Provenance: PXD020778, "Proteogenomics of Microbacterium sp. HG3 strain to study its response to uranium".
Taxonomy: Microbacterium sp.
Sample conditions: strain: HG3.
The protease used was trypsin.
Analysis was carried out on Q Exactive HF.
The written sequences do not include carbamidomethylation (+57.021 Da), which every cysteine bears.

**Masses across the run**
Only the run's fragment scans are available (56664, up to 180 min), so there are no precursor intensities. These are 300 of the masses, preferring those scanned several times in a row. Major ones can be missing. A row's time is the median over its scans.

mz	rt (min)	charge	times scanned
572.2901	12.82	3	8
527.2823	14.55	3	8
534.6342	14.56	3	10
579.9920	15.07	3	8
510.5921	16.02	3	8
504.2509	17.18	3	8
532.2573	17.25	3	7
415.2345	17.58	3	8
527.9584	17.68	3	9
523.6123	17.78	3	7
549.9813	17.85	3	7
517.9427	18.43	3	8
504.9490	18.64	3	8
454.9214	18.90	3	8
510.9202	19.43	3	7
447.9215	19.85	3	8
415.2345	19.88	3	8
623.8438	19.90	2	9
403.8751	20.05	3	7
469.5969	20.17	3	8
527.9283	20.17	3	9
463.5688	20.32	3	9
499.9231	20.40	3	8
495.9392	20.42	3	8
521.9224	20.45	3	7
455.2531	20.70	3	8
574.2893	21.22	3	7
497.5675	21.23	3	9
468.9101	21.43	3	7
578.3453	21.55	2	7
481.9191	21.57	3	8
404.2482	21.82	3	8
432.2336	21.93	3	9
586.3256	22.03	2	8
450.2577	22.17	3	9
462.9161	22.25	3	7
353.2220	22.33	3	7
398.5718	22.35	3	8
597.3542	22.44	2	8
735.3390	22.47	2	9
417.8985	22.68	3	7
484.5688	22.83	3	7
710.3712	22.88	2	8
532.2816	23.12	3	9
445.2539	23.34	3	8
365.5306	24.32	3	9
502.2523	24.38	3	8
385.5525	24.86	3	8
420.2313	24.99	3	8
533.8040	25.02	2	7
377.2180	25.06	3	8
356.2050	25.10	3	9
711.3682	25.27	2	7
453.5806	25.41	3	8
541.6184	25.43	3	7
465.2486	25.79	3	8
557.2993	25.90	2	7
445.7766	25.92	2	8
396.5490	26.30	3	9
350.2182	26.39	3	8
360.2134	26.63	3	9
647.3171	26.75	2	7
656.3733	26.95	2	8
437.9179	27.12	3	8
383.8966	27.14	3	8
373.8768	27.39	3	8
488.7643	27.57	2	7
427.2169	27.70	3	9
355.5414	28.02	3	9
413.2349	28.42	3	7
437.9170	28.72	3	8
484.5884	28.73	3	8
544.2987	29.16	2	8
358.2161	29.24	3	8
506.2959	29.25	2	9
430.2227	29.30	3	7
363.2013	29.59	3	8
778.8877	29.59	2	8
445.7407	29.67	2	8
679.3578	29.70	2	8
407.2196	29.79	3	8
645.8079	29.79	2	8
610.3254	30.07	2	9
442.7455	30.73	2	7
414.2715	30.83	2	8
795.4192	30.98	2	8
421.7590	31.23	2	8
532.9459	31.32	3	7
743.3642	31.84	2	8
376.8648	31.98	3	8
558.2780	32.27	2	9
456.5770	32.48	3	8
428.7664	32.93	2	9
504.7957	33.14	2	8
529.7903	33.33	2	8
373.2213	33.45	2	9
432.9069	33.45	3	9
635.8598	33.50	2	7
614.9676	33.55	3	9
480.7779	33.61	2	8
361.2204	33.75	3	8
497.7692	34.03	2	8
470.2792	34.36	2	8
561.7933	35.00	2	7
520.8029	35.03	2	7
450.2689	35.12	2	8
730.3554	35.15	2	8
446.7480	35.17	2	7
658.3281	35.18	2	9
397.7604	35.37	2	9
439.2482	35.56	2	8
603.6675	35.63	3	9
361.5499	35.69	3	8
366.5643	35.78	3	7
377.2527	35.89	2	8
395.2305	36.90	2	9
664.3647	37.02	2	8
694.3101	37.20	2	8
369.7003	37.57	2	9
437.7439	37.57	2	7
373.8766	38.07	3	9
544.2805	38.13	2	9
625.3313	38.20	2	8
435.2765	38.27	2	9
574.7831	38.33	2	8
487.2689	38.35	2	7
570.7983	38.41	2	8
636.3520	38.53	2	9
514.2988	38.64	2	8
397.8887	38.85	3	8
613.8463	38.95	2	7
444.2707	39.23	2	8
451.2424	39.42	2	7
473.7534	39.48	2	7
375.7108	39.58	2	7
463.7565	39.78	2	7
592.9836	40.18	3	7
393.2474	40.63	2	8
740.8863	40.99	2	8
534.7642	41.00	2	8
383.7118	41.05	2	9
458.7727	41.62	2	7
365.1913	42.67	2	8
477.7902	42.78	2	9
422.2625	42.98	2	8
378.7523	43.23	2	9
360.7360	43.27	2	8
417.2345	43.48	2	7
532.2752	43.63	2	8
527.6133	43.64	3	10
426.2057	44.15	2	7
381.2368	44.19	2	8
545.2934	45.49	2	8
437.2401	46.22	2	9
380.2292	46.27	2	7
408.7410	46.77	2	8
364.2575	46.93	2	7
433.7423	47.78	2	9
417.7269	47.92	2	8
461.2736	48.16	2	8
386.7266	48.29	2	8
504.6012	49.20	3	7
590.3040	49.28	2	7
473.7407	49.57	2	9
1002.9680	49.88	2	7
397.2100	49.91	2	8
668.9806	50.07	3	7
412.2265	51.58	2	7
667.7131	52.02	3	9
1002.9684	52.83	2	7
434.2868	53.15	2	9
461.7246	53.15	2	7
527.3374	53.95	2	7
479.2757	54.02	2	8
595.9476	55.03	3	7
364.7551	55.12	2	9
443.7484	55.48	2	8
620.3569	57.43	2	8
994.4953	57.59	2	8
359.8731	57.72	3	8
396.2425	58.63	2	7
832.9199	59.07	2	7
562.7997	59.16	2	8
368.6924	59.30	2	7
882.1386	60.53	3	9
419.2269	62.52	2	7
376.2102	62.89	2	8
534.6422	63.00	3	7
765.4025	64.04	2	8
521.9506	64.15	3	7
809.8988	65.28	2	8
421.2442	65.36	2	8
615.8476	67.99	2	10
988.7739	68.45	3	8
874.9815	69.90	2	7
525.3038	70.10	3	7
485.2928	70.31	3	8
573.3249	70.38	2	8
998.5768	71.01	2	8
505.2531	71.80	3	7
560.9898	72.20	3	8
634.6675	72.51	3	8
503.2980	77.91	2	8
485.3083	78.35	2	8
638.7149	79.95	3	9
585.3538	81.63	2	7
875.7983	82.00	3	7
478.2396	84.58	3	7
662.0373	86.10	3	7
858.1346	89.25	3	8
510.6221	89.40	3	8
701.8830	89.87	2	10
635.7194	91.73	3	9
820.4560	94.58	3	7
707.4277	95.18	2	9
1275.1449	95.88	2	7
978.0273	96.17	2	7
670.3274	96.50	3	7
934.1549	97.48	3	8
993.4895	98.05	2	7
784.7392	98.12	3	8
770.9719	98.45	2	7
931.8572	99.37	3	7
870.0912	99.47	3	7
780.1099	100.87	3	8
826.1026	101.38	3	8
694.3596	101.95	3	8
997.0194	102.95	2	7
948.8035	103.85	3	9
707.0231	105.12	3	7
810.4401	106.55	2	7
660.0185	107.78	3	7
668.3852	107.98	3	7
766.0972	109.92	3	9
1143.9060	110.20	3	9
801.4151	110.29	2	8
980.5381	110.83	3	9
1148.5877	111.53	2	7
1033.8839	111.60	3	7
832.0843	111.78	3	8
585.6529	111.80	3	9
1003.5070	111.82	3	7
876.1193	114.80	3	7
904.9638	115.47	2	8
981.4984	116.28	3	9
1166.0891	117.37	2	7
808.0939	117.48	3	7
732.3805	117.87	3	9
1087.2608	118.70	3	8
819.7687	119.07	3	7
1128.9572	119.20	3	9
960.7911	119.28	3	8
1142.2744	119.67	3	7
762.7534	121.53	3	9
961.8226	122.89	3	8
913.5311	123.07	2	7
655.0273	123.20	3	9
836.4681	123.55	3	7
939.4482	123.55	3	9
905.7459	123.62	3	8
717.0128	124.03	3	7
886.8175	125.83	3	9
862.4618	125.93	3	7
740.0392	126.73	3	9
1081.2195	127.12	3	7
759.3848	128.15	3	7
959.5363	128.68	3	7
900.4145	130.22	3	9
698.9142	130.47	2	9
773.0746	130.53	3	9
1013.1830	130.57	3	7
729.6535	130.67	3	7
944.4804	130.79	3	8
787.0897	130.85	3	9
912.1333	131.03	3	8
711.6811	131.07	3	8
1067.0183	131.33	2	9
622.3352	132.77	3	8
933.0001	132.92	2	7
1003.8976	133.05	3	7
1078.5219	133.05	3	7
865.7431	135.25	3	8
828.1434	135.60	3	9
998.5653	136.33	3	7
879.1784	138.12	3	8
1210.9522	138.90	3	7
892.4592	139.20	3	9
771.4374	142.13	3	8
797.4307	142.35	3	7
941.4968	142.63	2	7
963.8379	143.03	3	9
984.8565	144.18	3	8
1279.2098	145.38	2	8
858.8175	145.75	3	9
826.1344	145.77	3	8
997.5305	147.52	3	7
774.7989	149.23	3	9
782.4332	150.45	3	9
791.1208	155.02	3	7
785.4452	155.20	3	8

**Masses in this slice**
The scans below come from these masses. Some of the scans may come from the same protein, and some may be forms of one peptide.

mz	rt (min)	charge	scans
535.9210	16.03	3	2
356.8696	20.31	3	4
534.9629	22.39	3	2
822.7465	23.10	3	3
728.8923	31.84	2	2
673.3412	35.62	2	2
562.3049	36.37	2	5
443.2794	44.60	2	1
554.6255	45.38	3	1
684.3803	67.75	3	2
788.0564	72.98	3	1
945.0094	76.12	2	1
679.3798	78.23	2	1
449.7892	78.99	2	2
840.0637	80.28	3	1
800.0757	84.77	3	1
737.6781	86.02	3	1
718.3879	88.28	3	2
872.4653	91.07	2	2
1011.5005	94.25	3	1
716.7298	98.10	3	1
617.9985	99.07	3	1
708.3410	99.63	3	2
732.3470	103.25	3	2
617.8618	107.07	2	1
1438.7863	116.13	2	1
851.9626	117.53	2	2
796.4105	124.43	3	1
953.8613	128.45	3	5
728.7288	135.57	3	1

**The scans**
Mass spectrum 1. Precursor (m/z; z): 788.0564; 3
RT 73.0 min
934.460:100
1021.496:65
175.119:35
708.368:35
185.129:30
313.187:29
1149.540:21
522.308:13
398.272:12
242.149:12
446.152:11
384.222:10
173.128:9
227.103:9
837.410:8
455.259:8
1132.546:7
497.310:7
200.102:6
Labelled peaks:
y1 175.119
b2 185.129
PE internal 227.103
LQ internal 242.149
b4 313.187
b6 497.310
y4 522.308
y6 708.368
y7 837.410
y8 934.460
y9 1021.496
Interpretation: ALAGLAASGDADSLQSPEGEALYR
Assignment confidence: 90%

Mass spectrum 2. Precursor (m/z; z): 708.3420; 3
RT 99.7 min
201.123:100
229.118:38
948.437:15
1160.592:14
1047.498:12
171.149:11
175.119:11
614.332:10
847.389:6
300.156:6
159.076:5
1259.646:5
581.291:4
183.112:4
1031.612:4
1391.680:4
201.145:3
Labelled peaks:
AS internal 159.076
y1 175.119
a2 201.123
b2 229.118
b3 300.156
y5 581.291
y7 847.389
y8 948.437
y9 1047.498
y10 1160.592
y11 1259.646
Interpretation: DLASGGMTMVLVTHEMGFAR
Assignment confidence: 90%

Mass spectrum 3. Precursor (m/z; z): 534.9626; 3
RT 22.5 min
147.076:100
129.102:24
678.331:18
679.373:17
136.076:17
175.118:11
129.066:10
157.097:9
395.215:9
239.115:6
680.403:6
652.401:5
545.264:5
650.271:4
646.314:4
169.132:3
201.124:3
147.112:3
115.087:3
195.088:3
Labelled peaks:
y2-H2O 129.066
VG-CO internal 129.102
y2 147.076
VG internal 157.097
b2 239.115
b3 395.215
b6 678.331
b12++ 679.373
Interpretation: THRPADVVRPVEVGA
Assignment confidence: 90%

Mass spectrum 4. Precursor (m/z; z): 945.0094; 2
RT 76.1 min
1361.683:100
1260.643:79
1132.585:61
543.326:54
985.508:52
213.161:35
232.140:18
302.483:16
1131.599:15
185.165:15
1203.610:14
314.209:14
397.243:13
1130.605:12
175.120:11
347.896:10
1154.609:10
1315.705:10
Labelled peaks:
y1 175.120
a2 185.165
b2 213.161
y2 232.140
b3 314.209
b4-H2O 397.243
y5 543.326
y9 985.508
y10 1132.585
y11 1203.610
y12 1260.643
y13 1361.683
Interpretation: VLTTLTGAFGQQEPTLGR
Assignment confidence: 99%

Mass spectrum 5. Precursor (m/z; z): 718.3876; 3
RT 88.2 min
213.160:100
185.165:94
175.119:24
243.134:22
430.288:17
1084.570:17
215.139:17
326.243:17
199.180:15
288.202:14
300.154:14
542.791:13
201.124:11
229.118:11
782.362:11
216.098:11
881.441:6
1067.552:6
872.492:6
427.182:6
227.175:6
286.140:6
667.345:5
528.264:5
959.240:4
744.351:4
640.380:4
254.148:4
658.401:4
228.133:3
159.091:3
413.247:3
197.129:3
Labelled peaks:
y1 175.119
a2 185.165
IT-H2O internal 197.129
LI-CO internal 199.180
ID-CO internal 201.124
b2 213.160
IT internal 215.139
LI internal 227.175
ID internal 229.118
IE internal 243.134
GID internal 286.140
IEG internal 300.154
b3 326.243
DPDV internal 427.182
y3 430.288
y9++ 542.791
y5-H2O 640.380
y5 658.401
y7 872.492
y9-NH3 1067.552
y9 1084.570
Interpretation: VLIEGIDITDPDVDIDRVR
Assignment confidence: 90%

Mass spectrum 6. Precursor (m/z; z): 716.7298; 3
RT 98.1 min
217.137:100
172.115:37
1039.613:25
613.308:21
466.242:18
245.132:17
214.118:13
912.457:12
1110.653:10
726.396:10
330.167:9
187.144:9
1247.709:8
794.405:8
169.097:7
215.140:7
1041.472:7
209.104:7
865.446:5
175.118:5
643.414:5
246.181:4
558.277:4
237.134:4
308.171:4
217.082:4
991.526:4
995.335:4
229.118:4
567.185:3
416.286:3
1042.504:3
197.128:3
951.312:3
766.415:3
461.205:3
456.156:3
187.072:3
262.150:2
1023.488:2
Labelled peaks:
AP internal 169.097
IT-CO internal 187.144
IT-H2O internal 197.128
HA internal 209.104
IT internal 215.140
TD internal 217.082
a2 217.137
DL internal 229.118
VH internal 237.134
b2 245.132
y2 246.181
VHA internal 308.171
ITD internal 330.167
y4 416.286
b4 461.205
y6 643.414
y10 1039.613
y11 1110.653
y12 1247.709
Interpretation: MITDLIDVHAPAIDVQGLVK
Assignment confidence: 90%

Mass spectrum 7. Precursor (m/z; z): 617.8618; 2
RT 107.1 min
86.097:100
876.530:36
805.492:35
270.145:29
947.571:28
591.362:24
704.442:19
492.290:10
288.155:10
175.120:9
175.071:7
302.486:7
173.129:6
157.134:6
Labelled peaks:
Imm-L/I 86.097
b2 175.071
y1 175.120
b3-H2O 270.145
b3 288.155
y4 492.290
y5 591.362
y6 704.442
y7 805.492
y8 876.530
y9 947.571
Interpretation: SSLAATLVGFLR
Assignment confidence: 99%

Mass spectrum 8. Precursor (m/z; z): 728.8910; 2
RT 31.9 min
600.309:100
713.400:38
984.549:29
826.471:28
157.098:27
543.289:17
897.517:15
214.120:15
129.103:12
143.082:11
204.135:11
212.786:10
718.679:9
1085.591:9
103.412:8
Labelled peaks:
a2 129.103
b2 157.098
y2 204.135
y6 543.289
y7 600.309
y8 713.400
y9 826.471
y10 897.517
y11 984.549
y12 1085.591
Interpretation: VGAGSTSALIGPNGAGK
Assignment confidence: 99%

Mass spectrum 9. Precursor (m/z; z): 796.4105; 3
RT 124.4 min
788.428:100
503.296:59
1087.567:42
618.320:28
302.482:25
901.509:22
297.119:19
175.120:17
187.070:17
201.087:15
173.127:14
Labelled peaks:
y1 175.120
DA internal 187.070
b2 201.087
y5 503.296
y6 618.320
y8 788.428
y9 901.509
y11 1087.567
Interpretation: AEAELMVASLDAVDALGLDGATVR
Assignment confidence: 90%

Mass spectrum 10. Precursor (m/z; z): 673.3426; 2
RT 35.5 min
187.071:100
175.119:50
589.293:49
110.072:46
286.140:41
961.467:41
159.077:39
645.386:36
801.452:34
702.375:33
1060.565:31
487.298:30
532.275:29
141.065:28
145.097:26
Labelled peaks:
a2 159.077
b2 187.071
b3 286.140
y6 532.275
y7 589.293
y8 702.375
y9 801.452
y10 961.467
y11 1060.565
Interpretation: GEVVCVIGPSGSGK
Assignment confidence: 99%

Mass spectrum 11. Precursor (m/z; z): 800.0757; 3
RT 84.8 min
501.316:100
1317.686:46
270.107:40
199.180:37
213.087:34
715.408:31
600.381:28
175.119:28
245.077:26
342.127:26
Labelled peaks:
y1 175.119
PD internal 213.087
DE internal 245.077
b3 270.107
PDE internal 342.127
y4 501.316
y5 600.381
y6 715.408
y11 1317.686
Interpretation: GPDEVLLLDEPDNYLDVPTKR
Assignment confidence: 90%

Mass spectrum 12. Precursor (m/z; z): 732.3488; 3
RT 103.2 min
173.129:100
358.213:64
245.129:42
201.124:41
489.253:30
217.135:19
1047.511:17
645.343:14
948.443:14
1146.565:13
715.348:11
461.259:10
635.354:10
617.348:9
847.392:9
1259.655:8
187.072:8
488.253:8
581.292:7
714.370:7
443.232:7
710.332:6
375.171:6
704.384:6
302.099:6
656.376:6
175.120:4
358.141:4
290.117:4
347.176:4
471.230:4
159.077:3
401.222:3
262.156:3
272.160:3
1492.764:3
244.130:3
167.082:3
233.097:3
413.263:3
Labelled peaks:
AD-CO internal 159.077
a2 173.129
y1 175.120
AD internal 187.072
b2 201.124
MT internal 233.097
b3 272.160
GMT internal 290.117
DEG internal 302.099
y5 581.292
y6 710.332
y7 847.392
y8 948.443
y9 1047.511
y10 1146.565
y11 1259.655
Interpretation: SLADEGMTMLVVTHEMGFAR
Assignment confidence: 99%

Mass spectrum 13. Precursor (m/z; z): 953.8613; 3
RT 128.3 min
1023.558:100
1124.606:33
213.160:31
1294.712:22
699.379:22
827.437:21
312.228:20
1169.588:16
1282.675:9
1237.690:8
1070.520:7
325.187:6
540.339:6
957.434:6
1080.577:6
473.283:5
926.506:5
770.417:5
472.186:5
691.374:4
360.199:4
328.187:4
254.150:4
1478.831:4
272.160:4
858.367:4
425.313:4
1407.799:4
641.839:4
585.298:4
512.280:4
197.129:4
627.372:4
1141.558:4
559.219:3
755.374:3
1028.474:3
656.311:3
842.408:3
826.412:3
Labelled peaks:
PV internal 197.129
b2 213.160
PVG internal 254.150
GIT internal 272.160
b3 312.228
PVGA internal 325.187
VLD internal 328.187
y4 360.199
b4 425.313
PQMD internal 472.186
y5 473.283
y11++ 512.280
b5 540.339
y6-NH3 585.298
b6 627.372
PQMDAL internal 656.311
y7 699.379
y8 770.417
y9 827.437
y10 926.506
y11 1023.558
y12 1124.606
b11 1169.588
y13 1237.690
b12 1282.675
y14 1294.712
y15 1407.799
y16 1478.831
Interpretation: IVVLDSPQMDALVALGITPVGAPEIGAGR
Assignment confidence: 99%

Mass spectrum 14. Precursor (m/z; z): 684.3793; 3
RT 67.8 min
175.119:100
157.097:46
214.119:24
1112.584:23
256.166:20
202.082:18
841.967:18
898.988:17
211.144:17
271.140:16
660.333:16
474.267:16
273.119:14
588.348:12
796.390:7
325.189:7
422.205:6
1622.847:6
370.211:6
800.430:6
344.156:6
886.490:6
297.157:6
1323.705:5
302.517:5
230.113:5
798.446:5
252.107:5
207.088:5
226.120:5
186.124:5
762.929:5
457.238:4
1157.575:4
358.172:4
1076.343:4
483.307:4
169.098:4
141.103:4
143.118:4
Labelled peaks:
b2 157.097
y1 175.119
VN-CO internal 186.124
NS internal 202.082
VN internal 214.119
SAA internal 230.113
b3 256.166
GVN internal 271.140
y2-NH3 273.119
y3-NH3 344.156
GVNS internal 358.172
b4 370.211
b5 457.238
y4 474.267
y6 660.333
y8 886.490
y10 1112.584
Interpretation: VGVNSAAIARPELIGEIADR
Assignment confidence: 90%

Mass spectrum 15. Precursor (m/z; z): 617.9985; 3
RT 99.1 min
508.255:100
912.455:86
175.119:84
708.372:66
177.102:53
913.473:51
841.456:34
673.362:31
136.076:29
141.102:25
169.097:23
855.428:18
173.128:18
Labelled peaks:
PA-CO internal 141.102
PA internal 169.097
y1 175.119
y4 508.255
b6 673.362
y6 708.372
b8 841.456
y7 855.428
y8 912.455
Interpretation: FLGQQVPAVGFSLGFER
Assignment confidence: 90%

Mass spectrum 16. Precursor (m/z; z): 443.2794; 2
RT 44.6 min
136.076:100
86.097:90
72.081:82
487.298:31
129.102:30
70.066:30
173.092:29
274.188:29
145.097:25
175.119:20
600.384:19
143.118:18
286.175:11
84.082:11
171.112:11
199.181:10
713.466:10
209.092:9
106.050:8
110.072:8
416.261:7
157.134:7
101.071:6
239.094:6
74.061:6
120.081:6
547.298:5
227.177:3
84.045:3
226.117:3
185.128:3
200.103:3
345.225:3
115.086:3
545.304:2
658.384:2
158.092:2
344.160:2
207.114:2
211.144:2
Labelled peaks:
Imm-V 72.081
a1 74.061
Imm-L/I 86.097
AV-CO internal 143.118
a2 145.097
AL-CO internal 157.134
y1-NH3 158.092
AV internal 171.112
b2 173.092
y1 175.119
AL internal 185.128
LL-CO internal 199.181
LL internal 227.177
b3 286.175
y3 345.225
y4 416.261
y5 487.298
y6 600.384
y7 713.466
Interpretation: TALLAAVAR
Assignment confidence: 99%

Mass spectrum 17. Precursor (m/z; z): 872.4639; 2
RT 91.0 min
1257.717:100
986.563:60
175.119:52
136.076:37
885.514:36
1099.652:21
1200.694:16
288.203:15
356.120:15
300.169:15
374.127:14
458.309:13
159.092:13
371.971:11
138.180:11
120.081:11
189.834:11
Labelled peaks:
y1 175.119
y2 288.203
b5-H2O 356.120
b5 374.127
y4 458.309
y8 885.514
y9 986.563
y10 1099.652
y11 1200.694
y12 1257.717
Interpretation: GSGGDLGTLTEQGLAVLR
Assignment confidence: 99%

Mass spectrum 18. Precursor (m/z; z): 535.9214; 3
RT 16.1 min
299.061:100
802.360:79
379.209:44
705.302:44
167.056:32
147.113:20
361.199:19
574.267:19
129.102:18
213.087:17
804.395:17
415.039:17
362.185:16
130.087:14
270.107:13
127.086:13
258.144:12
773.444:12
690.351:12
Labelled peaks:
y1-H2O 129.102
y1-NH3 130.087
y1 147.113
PD internal 213.087
y2-H2O 258.144
PGD internal 270.107
b3-H2O 361.199
b3-NH3 362.185
b3 379.209
b5-NH3 574.267
b6 690.351
y7 705.302
y8 802.360
b7 804.395
Interpretation: QLHPDVNPGDDAAEK
Assignment confidence: 90%

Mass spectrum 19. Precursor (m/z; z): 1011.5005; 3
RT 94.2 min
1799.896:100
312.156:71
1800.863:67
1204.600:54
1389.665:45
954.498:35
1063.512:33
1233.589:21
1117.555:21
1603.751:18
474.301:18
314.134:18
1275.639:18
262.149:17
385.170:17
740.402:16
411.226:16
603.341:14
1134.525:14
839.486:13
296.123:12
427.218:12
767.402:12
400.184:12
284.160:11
Labelled peaks:
y2 262.149
PSE-H2O internal 296.123
PVD internal 312.156
PSE internal 314.134
b4 385.170
DVNA internal 400.184
PSEL internal 427.218
y4 474.301
y5 603.341
y6 740.402
b8-H2O 767.402
y7 839.486
y8 954.498
b10 1063.512
y9 1117.555
b11 1134.525
y10 1204.600
b12 1233.589
y11 1275.639
y12 1389.665
y14 1603.751
y16 1799.896
Interpretation: APSELSSLYDAVPVDVNASYDVHEVISR
Assignment confidence: 99%

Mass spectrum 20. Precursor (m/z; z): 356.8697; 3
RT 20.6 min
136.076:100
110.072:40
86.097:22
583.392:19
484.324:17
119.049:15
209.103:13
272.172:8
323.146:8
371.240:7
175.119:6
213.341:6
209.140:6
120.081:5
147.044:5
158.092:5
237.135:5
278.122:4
Labelled peaks:
Imm-L/I 86.097
Imm-H 110.072
Imm-Y 136.076
y1-NH3 158.092
y1 175.119
AH internal 209.103
HV-CO internal 209.140
HV internal 237.135
y2 272.172
NAH internal 323.146
y3 371.240
y4 484.324
y5 583.392
Interpretation: YNAHVIVPR
Assignment confidence: 99%

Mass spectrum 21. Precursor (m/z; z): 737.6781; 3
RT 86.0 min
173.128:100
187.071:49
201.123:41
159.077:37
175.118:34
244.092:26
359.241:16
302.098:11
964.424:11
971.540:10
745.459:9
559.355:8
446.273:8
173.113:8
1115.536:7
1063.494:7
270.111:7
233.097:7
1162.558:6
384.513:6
Against scan 12, this peptide measures about 15.99 Da heavier. Shared peaks include that scan's b2 and y1. Moved by the same mass: scan 12's y8 to 964.424, y9 to 1063.494, y10 to 1162.558.
Labelled peaks:
AD-CO internal 159.077
a2 173.128
y1 175.118
AD internal 187.071
b2 201.123
MT internal 233.097
DEG internal 302.098
y8 964.424
y9 1063.494
y10 1162.558
Interpretation: SLADEGMTMLVVTHEM[Oxidation]GFAR
Assignment confidence: 90%

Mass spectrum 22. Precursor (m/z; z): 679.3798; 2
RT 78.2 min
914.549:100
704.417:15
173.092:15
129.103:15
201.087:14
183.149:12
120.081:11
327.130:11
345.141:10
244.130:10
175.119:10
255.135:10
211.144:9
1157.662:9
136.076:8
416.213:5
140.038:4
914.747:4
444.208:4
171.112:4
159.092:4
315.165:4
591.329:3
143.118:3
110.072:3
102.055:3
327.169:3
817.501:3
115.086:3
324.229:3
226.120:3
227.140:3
Labelled peaks:
Imm-E 102.055
a2 173.092
y1 175.119
PI-CO internal 183.149
b2 201.087
PI internal 211.144
SGV-H2O internal 226.120
SGV internal 244.130
PII internal 324.229
b4-H2O 327.130
b4 345.141
a5 416.213
b5 444.208
y5 591.329
y6 704.417
y7 817.501
y8 914.549
y11 1157.662
Interpretation: AESGVPIIMLTAR
Assignment confidence: 75%
Could also be: AESGVPILMLTAR (25%)
Leucine and isoleucine cannot be told apart here.

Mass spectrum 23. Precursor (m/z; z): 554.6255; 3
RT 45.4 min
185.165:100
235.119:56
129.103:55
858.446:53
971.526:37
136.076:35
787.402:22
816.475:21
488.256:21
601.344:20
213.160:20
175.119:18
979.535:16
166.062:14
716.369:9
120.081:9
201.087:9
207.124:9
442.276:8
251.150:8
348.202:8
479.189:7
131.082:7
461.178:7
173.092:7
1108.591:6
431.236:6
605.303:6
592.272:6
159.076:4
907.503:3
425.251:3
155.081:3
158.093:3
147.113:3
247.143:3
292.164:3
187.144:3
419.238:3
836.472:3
Labelled peaks:
y1-NH3 158.093
y1 175.119
a2 185.165
PH-CO internal 207.124
b2 213.160
PH internal 235.119
HL internal 251.150
PHL internal 348.202
PHLA internal 419.238
y4 431.236
EDPH internal 479.189
y5 488.256
y6 601.344
PHLAAD internal 605.303
y7 716.369
y8 787.402
y9 858.446
y10 971.526
y11 1108.591
Interpretation: VIEDPHLAADLGANAR
Assignment confidence: 99%

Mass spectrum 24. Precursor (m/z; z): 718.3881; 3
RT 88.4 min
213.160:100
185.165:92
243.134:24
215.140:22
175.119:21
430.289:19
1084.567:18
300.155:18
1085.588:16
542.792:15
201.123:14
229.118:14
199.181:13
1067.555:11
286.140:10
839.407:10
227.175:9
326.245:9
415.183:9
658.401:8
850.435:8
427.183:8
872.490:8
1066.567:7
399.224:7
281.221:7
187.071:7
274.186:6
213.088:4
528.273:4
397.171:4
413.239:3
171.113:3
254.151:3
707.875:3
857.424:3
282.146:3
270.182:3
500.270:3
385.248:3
Same precursor as scan 5 and at about the same time. The peaks in common include that scan's b2, b3, y1, y3, y5, y7, y9 and y9++.
Labelled peaks:
GI internal 171.113
y1 175.119
a2 185.165
EG internal 187.071
LI-CO internal 199.181
ID-CO internal 201.123
DP internal 213.088
b2 213.160
IT internal 215.140
LI internal 227.175
ID internal 229.118
IE internal 243.134
y2 274.186
IEG-H2O internal 282.146
GID internal 286.140
IEG internal 300.155
b3 326.245
GIDI internal 399.224
LIEG internal 413.239
EGID internal 415.183
DPDV internal 427.183
y3 430.289
y9++ 542.792
y5 658.401
y7 872.490
y9-H2O 1066.567
y9-NH3 1067.555
y9 1084.567
Interpretation: VLIEGIDITDPDVDIDRVR
Assignment confidence: 90%

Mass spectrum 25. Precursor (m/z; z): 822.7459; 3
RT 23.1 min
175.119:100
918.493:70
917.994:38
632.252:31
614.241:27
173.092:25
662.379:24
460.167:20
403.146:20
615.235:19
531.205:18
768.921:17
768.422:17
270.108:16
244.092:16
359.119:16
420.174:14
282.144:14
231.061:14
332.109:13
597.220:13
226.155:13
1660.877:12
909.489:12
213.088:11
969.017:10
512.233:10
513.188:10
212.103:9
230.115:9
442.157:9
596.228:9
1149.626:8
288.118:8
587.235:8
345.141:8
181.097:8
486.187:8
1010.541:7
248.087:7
Labelled peaks:
b2 173.092
y1 175.119
QT-H2O internal 212.103
PD internal 213.088
PK internal 226.155
QT internal 230.115
DD internal 231.061
DQ internal 244.092
b3-H2O 270.108
b3 288.118
TDD internal 332.109
DQT internal 345.141
DDQ internal 359.119
b4 403.146
TDDQ internal 460.167
PTTPD internal 512.233
b5 531.205
b6-H2O 614.241
b6 632.252
y13++ 662.379
y15++ 768.422
y15++ 13C 768.921
y18++ 917.994
y18++ 13C 918.493
y10-NH3 1010.541
Interpretation: ATDDQTPTTPDAPKPALGGSRVDR
Assignment confidence: 90%

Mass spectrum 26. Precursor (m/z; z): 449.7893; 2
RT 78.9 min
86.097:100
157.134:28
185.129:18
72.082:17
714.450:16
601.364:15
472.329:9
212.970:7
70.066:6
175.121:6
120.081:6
Labelled peaks:
Imm-L/I 86.097
a2 157.134
y1 175.121
b2 185.129
y4 472.329
y5 601.364
y6 714.450
Interpretation: LALEALLR
Assignment confidence: 99%

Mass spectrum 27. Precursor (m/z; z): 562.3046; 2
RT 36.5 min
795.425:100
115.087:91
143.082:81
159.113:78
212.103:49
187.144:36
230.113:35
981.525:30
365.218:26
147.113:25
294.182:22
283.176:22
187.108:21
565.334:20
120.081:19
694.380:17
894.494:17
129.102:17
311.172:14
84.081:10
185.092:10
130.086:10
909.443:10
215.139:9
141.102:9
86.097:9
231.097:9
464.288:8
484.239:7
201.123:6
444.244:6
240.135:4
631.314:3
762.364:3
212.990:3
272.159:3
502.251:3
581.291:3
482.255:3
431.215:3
Labelled peaks:
Imm-K-NH3 84.081
a2 115.087
Imm-F 120.081
y1-H2O 129.102
y1-NH3 130.086
b2 143.082
y1 147.113
SV-CO internal 159.113
SV internal 187.108
VT internal 201.123
b3-H2O 212.103
b3 230.113
TE internal 231.097
TVA internal 272.159
y2 294.182
b4-H2O 311.172
y3 365.218
VTET internal 431.215
y4 464.288
y5 565.334
y6 694.380
y7 795.425
y8 894.494
y9 981.525
Interpretation: AASVTETVAFK
Assignment confidence: 99%

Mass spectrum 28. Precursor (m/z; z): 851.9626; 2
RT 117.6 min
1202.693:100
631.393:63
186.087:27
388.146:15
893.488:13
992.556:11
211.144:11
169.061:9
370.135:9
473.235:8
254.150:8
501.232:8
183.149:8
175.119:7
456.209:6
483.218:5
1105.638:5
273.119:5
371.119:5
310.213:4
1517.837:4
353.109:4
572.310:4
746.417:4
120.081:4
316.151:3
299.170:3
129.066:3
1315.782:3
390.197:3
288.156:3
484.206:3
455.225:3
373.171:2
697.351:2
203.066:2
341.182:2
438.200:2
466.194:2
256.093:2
Labelled peaks:
Imm-F 120.081
b2-NH3 169.061
y1 175.119
IP-CO internal 183.149
b2 186.087
SD internal 203.066
IP internal 211.144
b3-NH3 256.093
b3 273.119
PLV internal 310.213
SDI internal 316.151
b4-H2O 370.135
b4-NH3 371.119
b4 388.146
a5 473.235
b5-H2O 483.218
b5-NH3 484.206
b5 501.232
PLVFD internal 572.310
y5 631.393
y6 746.417
y7 893.488
y8 992.556
y9 1105.638
y10 1202.693
y11 1315.782
y13 1517.837
Interpretation: GQSDIPLVFDPFLVR
Assignment confidence: 99%

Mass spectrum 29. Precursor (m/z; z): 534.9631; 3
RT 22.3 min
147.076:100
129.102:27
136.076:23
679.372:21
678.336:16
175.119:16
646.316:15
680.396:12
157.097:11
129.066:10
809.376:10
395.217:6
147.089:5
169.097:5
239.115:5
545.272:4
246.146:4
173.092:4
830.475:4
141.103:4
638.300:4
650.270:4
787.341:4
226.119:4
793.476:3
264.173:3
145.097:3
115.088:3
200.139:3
The same precursor as scan 3 and at about the same time. The peaks in common include scan 3's b2, b3, b6, b12++ and y2.
Labelled peaks:
y2-H2O 129.066
VG-CO internal 129.102
PA-CO internal 141.103
y2 147.076
VG internal 157.097
PA internal 169.097
b2 239.115
y3 246.146
b3 395.217
b6 678.336
b12++ 679.372
Interpretation: THRPADVVRPVEVGA
Assignment confidence: 90%

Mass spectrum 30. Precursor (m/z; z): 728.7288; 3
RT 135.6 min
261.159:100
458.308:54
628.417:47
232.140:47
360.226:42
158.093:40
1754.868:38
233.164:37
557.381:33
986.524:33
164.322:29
Labelled peaks:
y1-NH3 158.093
y2 232.140
a2 233.164
b2 261.159
b3 360.226
y4 458.308
y5 557.381
y6 628.417
y9 986.524
Interpretation: LFVLDPWLDVDQDAVLLGR
Assignment confidence: 90%

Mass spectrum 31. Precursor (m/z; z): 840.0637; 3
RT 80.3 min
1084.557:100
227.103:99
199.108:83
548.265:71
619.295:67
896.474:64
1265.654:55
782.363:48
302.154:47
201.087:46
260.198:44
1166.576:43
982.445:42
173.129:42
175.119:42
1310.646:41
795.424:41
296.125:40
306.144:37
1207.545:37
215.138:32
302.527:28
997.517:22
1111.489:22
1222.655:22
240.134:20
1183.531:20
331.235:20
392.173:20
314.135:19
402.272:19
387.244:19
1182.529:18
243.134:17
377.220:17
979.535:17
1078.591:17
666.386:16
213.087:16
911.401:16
Labelled peaks: no ion series assigned
Interpretation: no reliable match

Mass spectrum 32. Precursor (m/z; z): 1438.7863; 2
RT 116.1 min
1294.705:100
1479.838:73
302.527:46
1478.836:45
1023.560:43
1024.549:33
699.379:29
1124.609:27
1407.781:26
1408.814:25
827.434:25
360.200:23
Labelled peaks:
y4 360.200
y7 699.379
y9 827.434
y11 1023.560
y12 1124.609
y14 1294.705
y15 1407.781
y16 1478.836
y16 13C 1479.838
Interpretation: IVVLDSPQM[Oxidation]DALVALGITPVGAPEIGAGR picked at isotope +1
Assignment confidence: 90%

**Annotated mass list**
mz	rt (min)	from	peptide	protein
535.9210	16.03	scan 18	QLHPDVNPGDDAAEK	-
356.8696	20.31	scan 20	YNAHVIVPR	-
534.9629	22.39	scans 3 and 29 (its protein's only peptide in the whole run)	THRPADVVRPVEVGA	Integral membrane protein (A0AAD3X4S8) (rests on one peptide)
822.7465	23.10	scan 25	ATDDQTPTTPDAPKPALGGSRVDR	-
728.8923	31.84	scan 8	VGAGSTSALIGPNGAGK	ABC-F family ATP-binding cassette domain-containing protein (A0AAD3X1K7)
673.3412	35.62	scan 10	GEVVCVIGPSGSGK	Amino acid ABC transporter ATP-binding protein (A0ACD4B802)
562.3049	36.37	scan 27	AASVTETVAFK	-
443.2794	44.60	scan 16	TALLAAVAR	-
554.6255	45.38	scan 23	VIEDPHLAADLGANAR	-
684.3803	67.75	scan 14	VGVNSAAIARPELIGEIADR	-
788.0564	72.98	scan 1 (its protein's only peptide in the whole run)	ALAGLAASGDADSLQSPEGEALYR	Transcriptional repressor (A0ACD4B642) (rests on one peptide)
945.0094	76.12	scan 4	VLTTLTGAFGQQEPTLGR	-
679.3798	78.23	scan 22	AESGVPIIMLTAR (I or L uncertain)	mtrA
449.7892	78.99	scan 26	LALEALLR	ABC-F family ATP-binding cassette domain-containing protein (A0AAD3X1K7)
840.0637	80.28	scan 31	no label	-
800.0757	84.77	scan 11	GPDEVLLLDEPDNYLDVPTKR	ABC-F family ATP-binding cassette domain-containing protein (A0AAD3X1K7)
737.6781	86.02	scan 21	SLADEGMTMLVVTHEM[Oxidation]GFAR	Amino acid ABC transporter ATP-binding protein (A0ACD4B802)
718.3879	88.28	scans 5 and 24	VLIEGIDITDPDVDIDRVR	Amino acid ABC transporter ATP-binding protein (A0ACD4B802)
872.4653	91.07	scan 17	GSGGDLGTLTEQGLAVLR	-
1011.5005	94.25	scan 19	APSELSSLYDAVPVDVNASYDVHEVISR	-
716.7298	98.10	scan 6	MITDLIDVHAPAIDVQGLVK	Amino acid ABC transporter ATP-binding protein (A0ACD4B802)
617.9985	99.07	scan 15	FLGQQVPAVGFSLGFER	hisS
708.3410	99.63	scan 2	DLASGGMTMVLVTHEMGFAR	a variant or close relative of Amino acid ABC transporter ATP-binding protein (A0ACD4B802)
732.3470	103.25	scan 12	SLADEGMTMLVVTHEMGFAR	Amino acid ABC transporter ATP-binding protein (A0ACD4B802)
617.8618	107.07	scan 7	SSLAATLVGFLR	-
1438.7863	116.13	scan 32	IVVLDSPQM[Oxidation]DALVALGITPVGAPEIGAGR picked at isotope +1	Iron-siderophore ABC transporter substrate-binding protein (A0AAJ5VBY4)
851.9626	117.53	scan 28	GQSDIPLVFDPFLVR	hisS
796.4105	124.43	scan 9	AEAELMVASLDAVDALGLDGATVR	hisS
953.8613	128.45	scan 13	IVVLDSPQMDALVALGITPVGAPEIGAGR	Iron-siderophore ABC transporter substrate-binding protein (A0AAJ5VBY4)
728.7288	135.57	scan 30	LFVLDPWLDVDQDAVLLGR	-

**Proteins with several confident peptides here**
- Scans 2, 5, 6, 10, 12, 21 and 24: 5 peptides of Amino acid ABC transporter ATP-binding protein (NMQ05_03680, A0ACD4B802, Microbacterium maritypicum) or of its close relatives.
- Scans 8, 11 and 26: 3 peptides of ABC-F family ATP-binding cassette domain-containing protein (F6W70_14250, A0AAD3X1K7, Microbacterium maritypicum). These scans cover residues 27-43 and 171-199 of its 562 residues.
- Scans 9, 15 and 28: 3 peptides of Histidine--tRNA ligase (hisS, A0A4Y4BCP7, Microbacterium maritypicum). These scans cover residues 151-174, 278-292 and 326-342 of its 425 residues.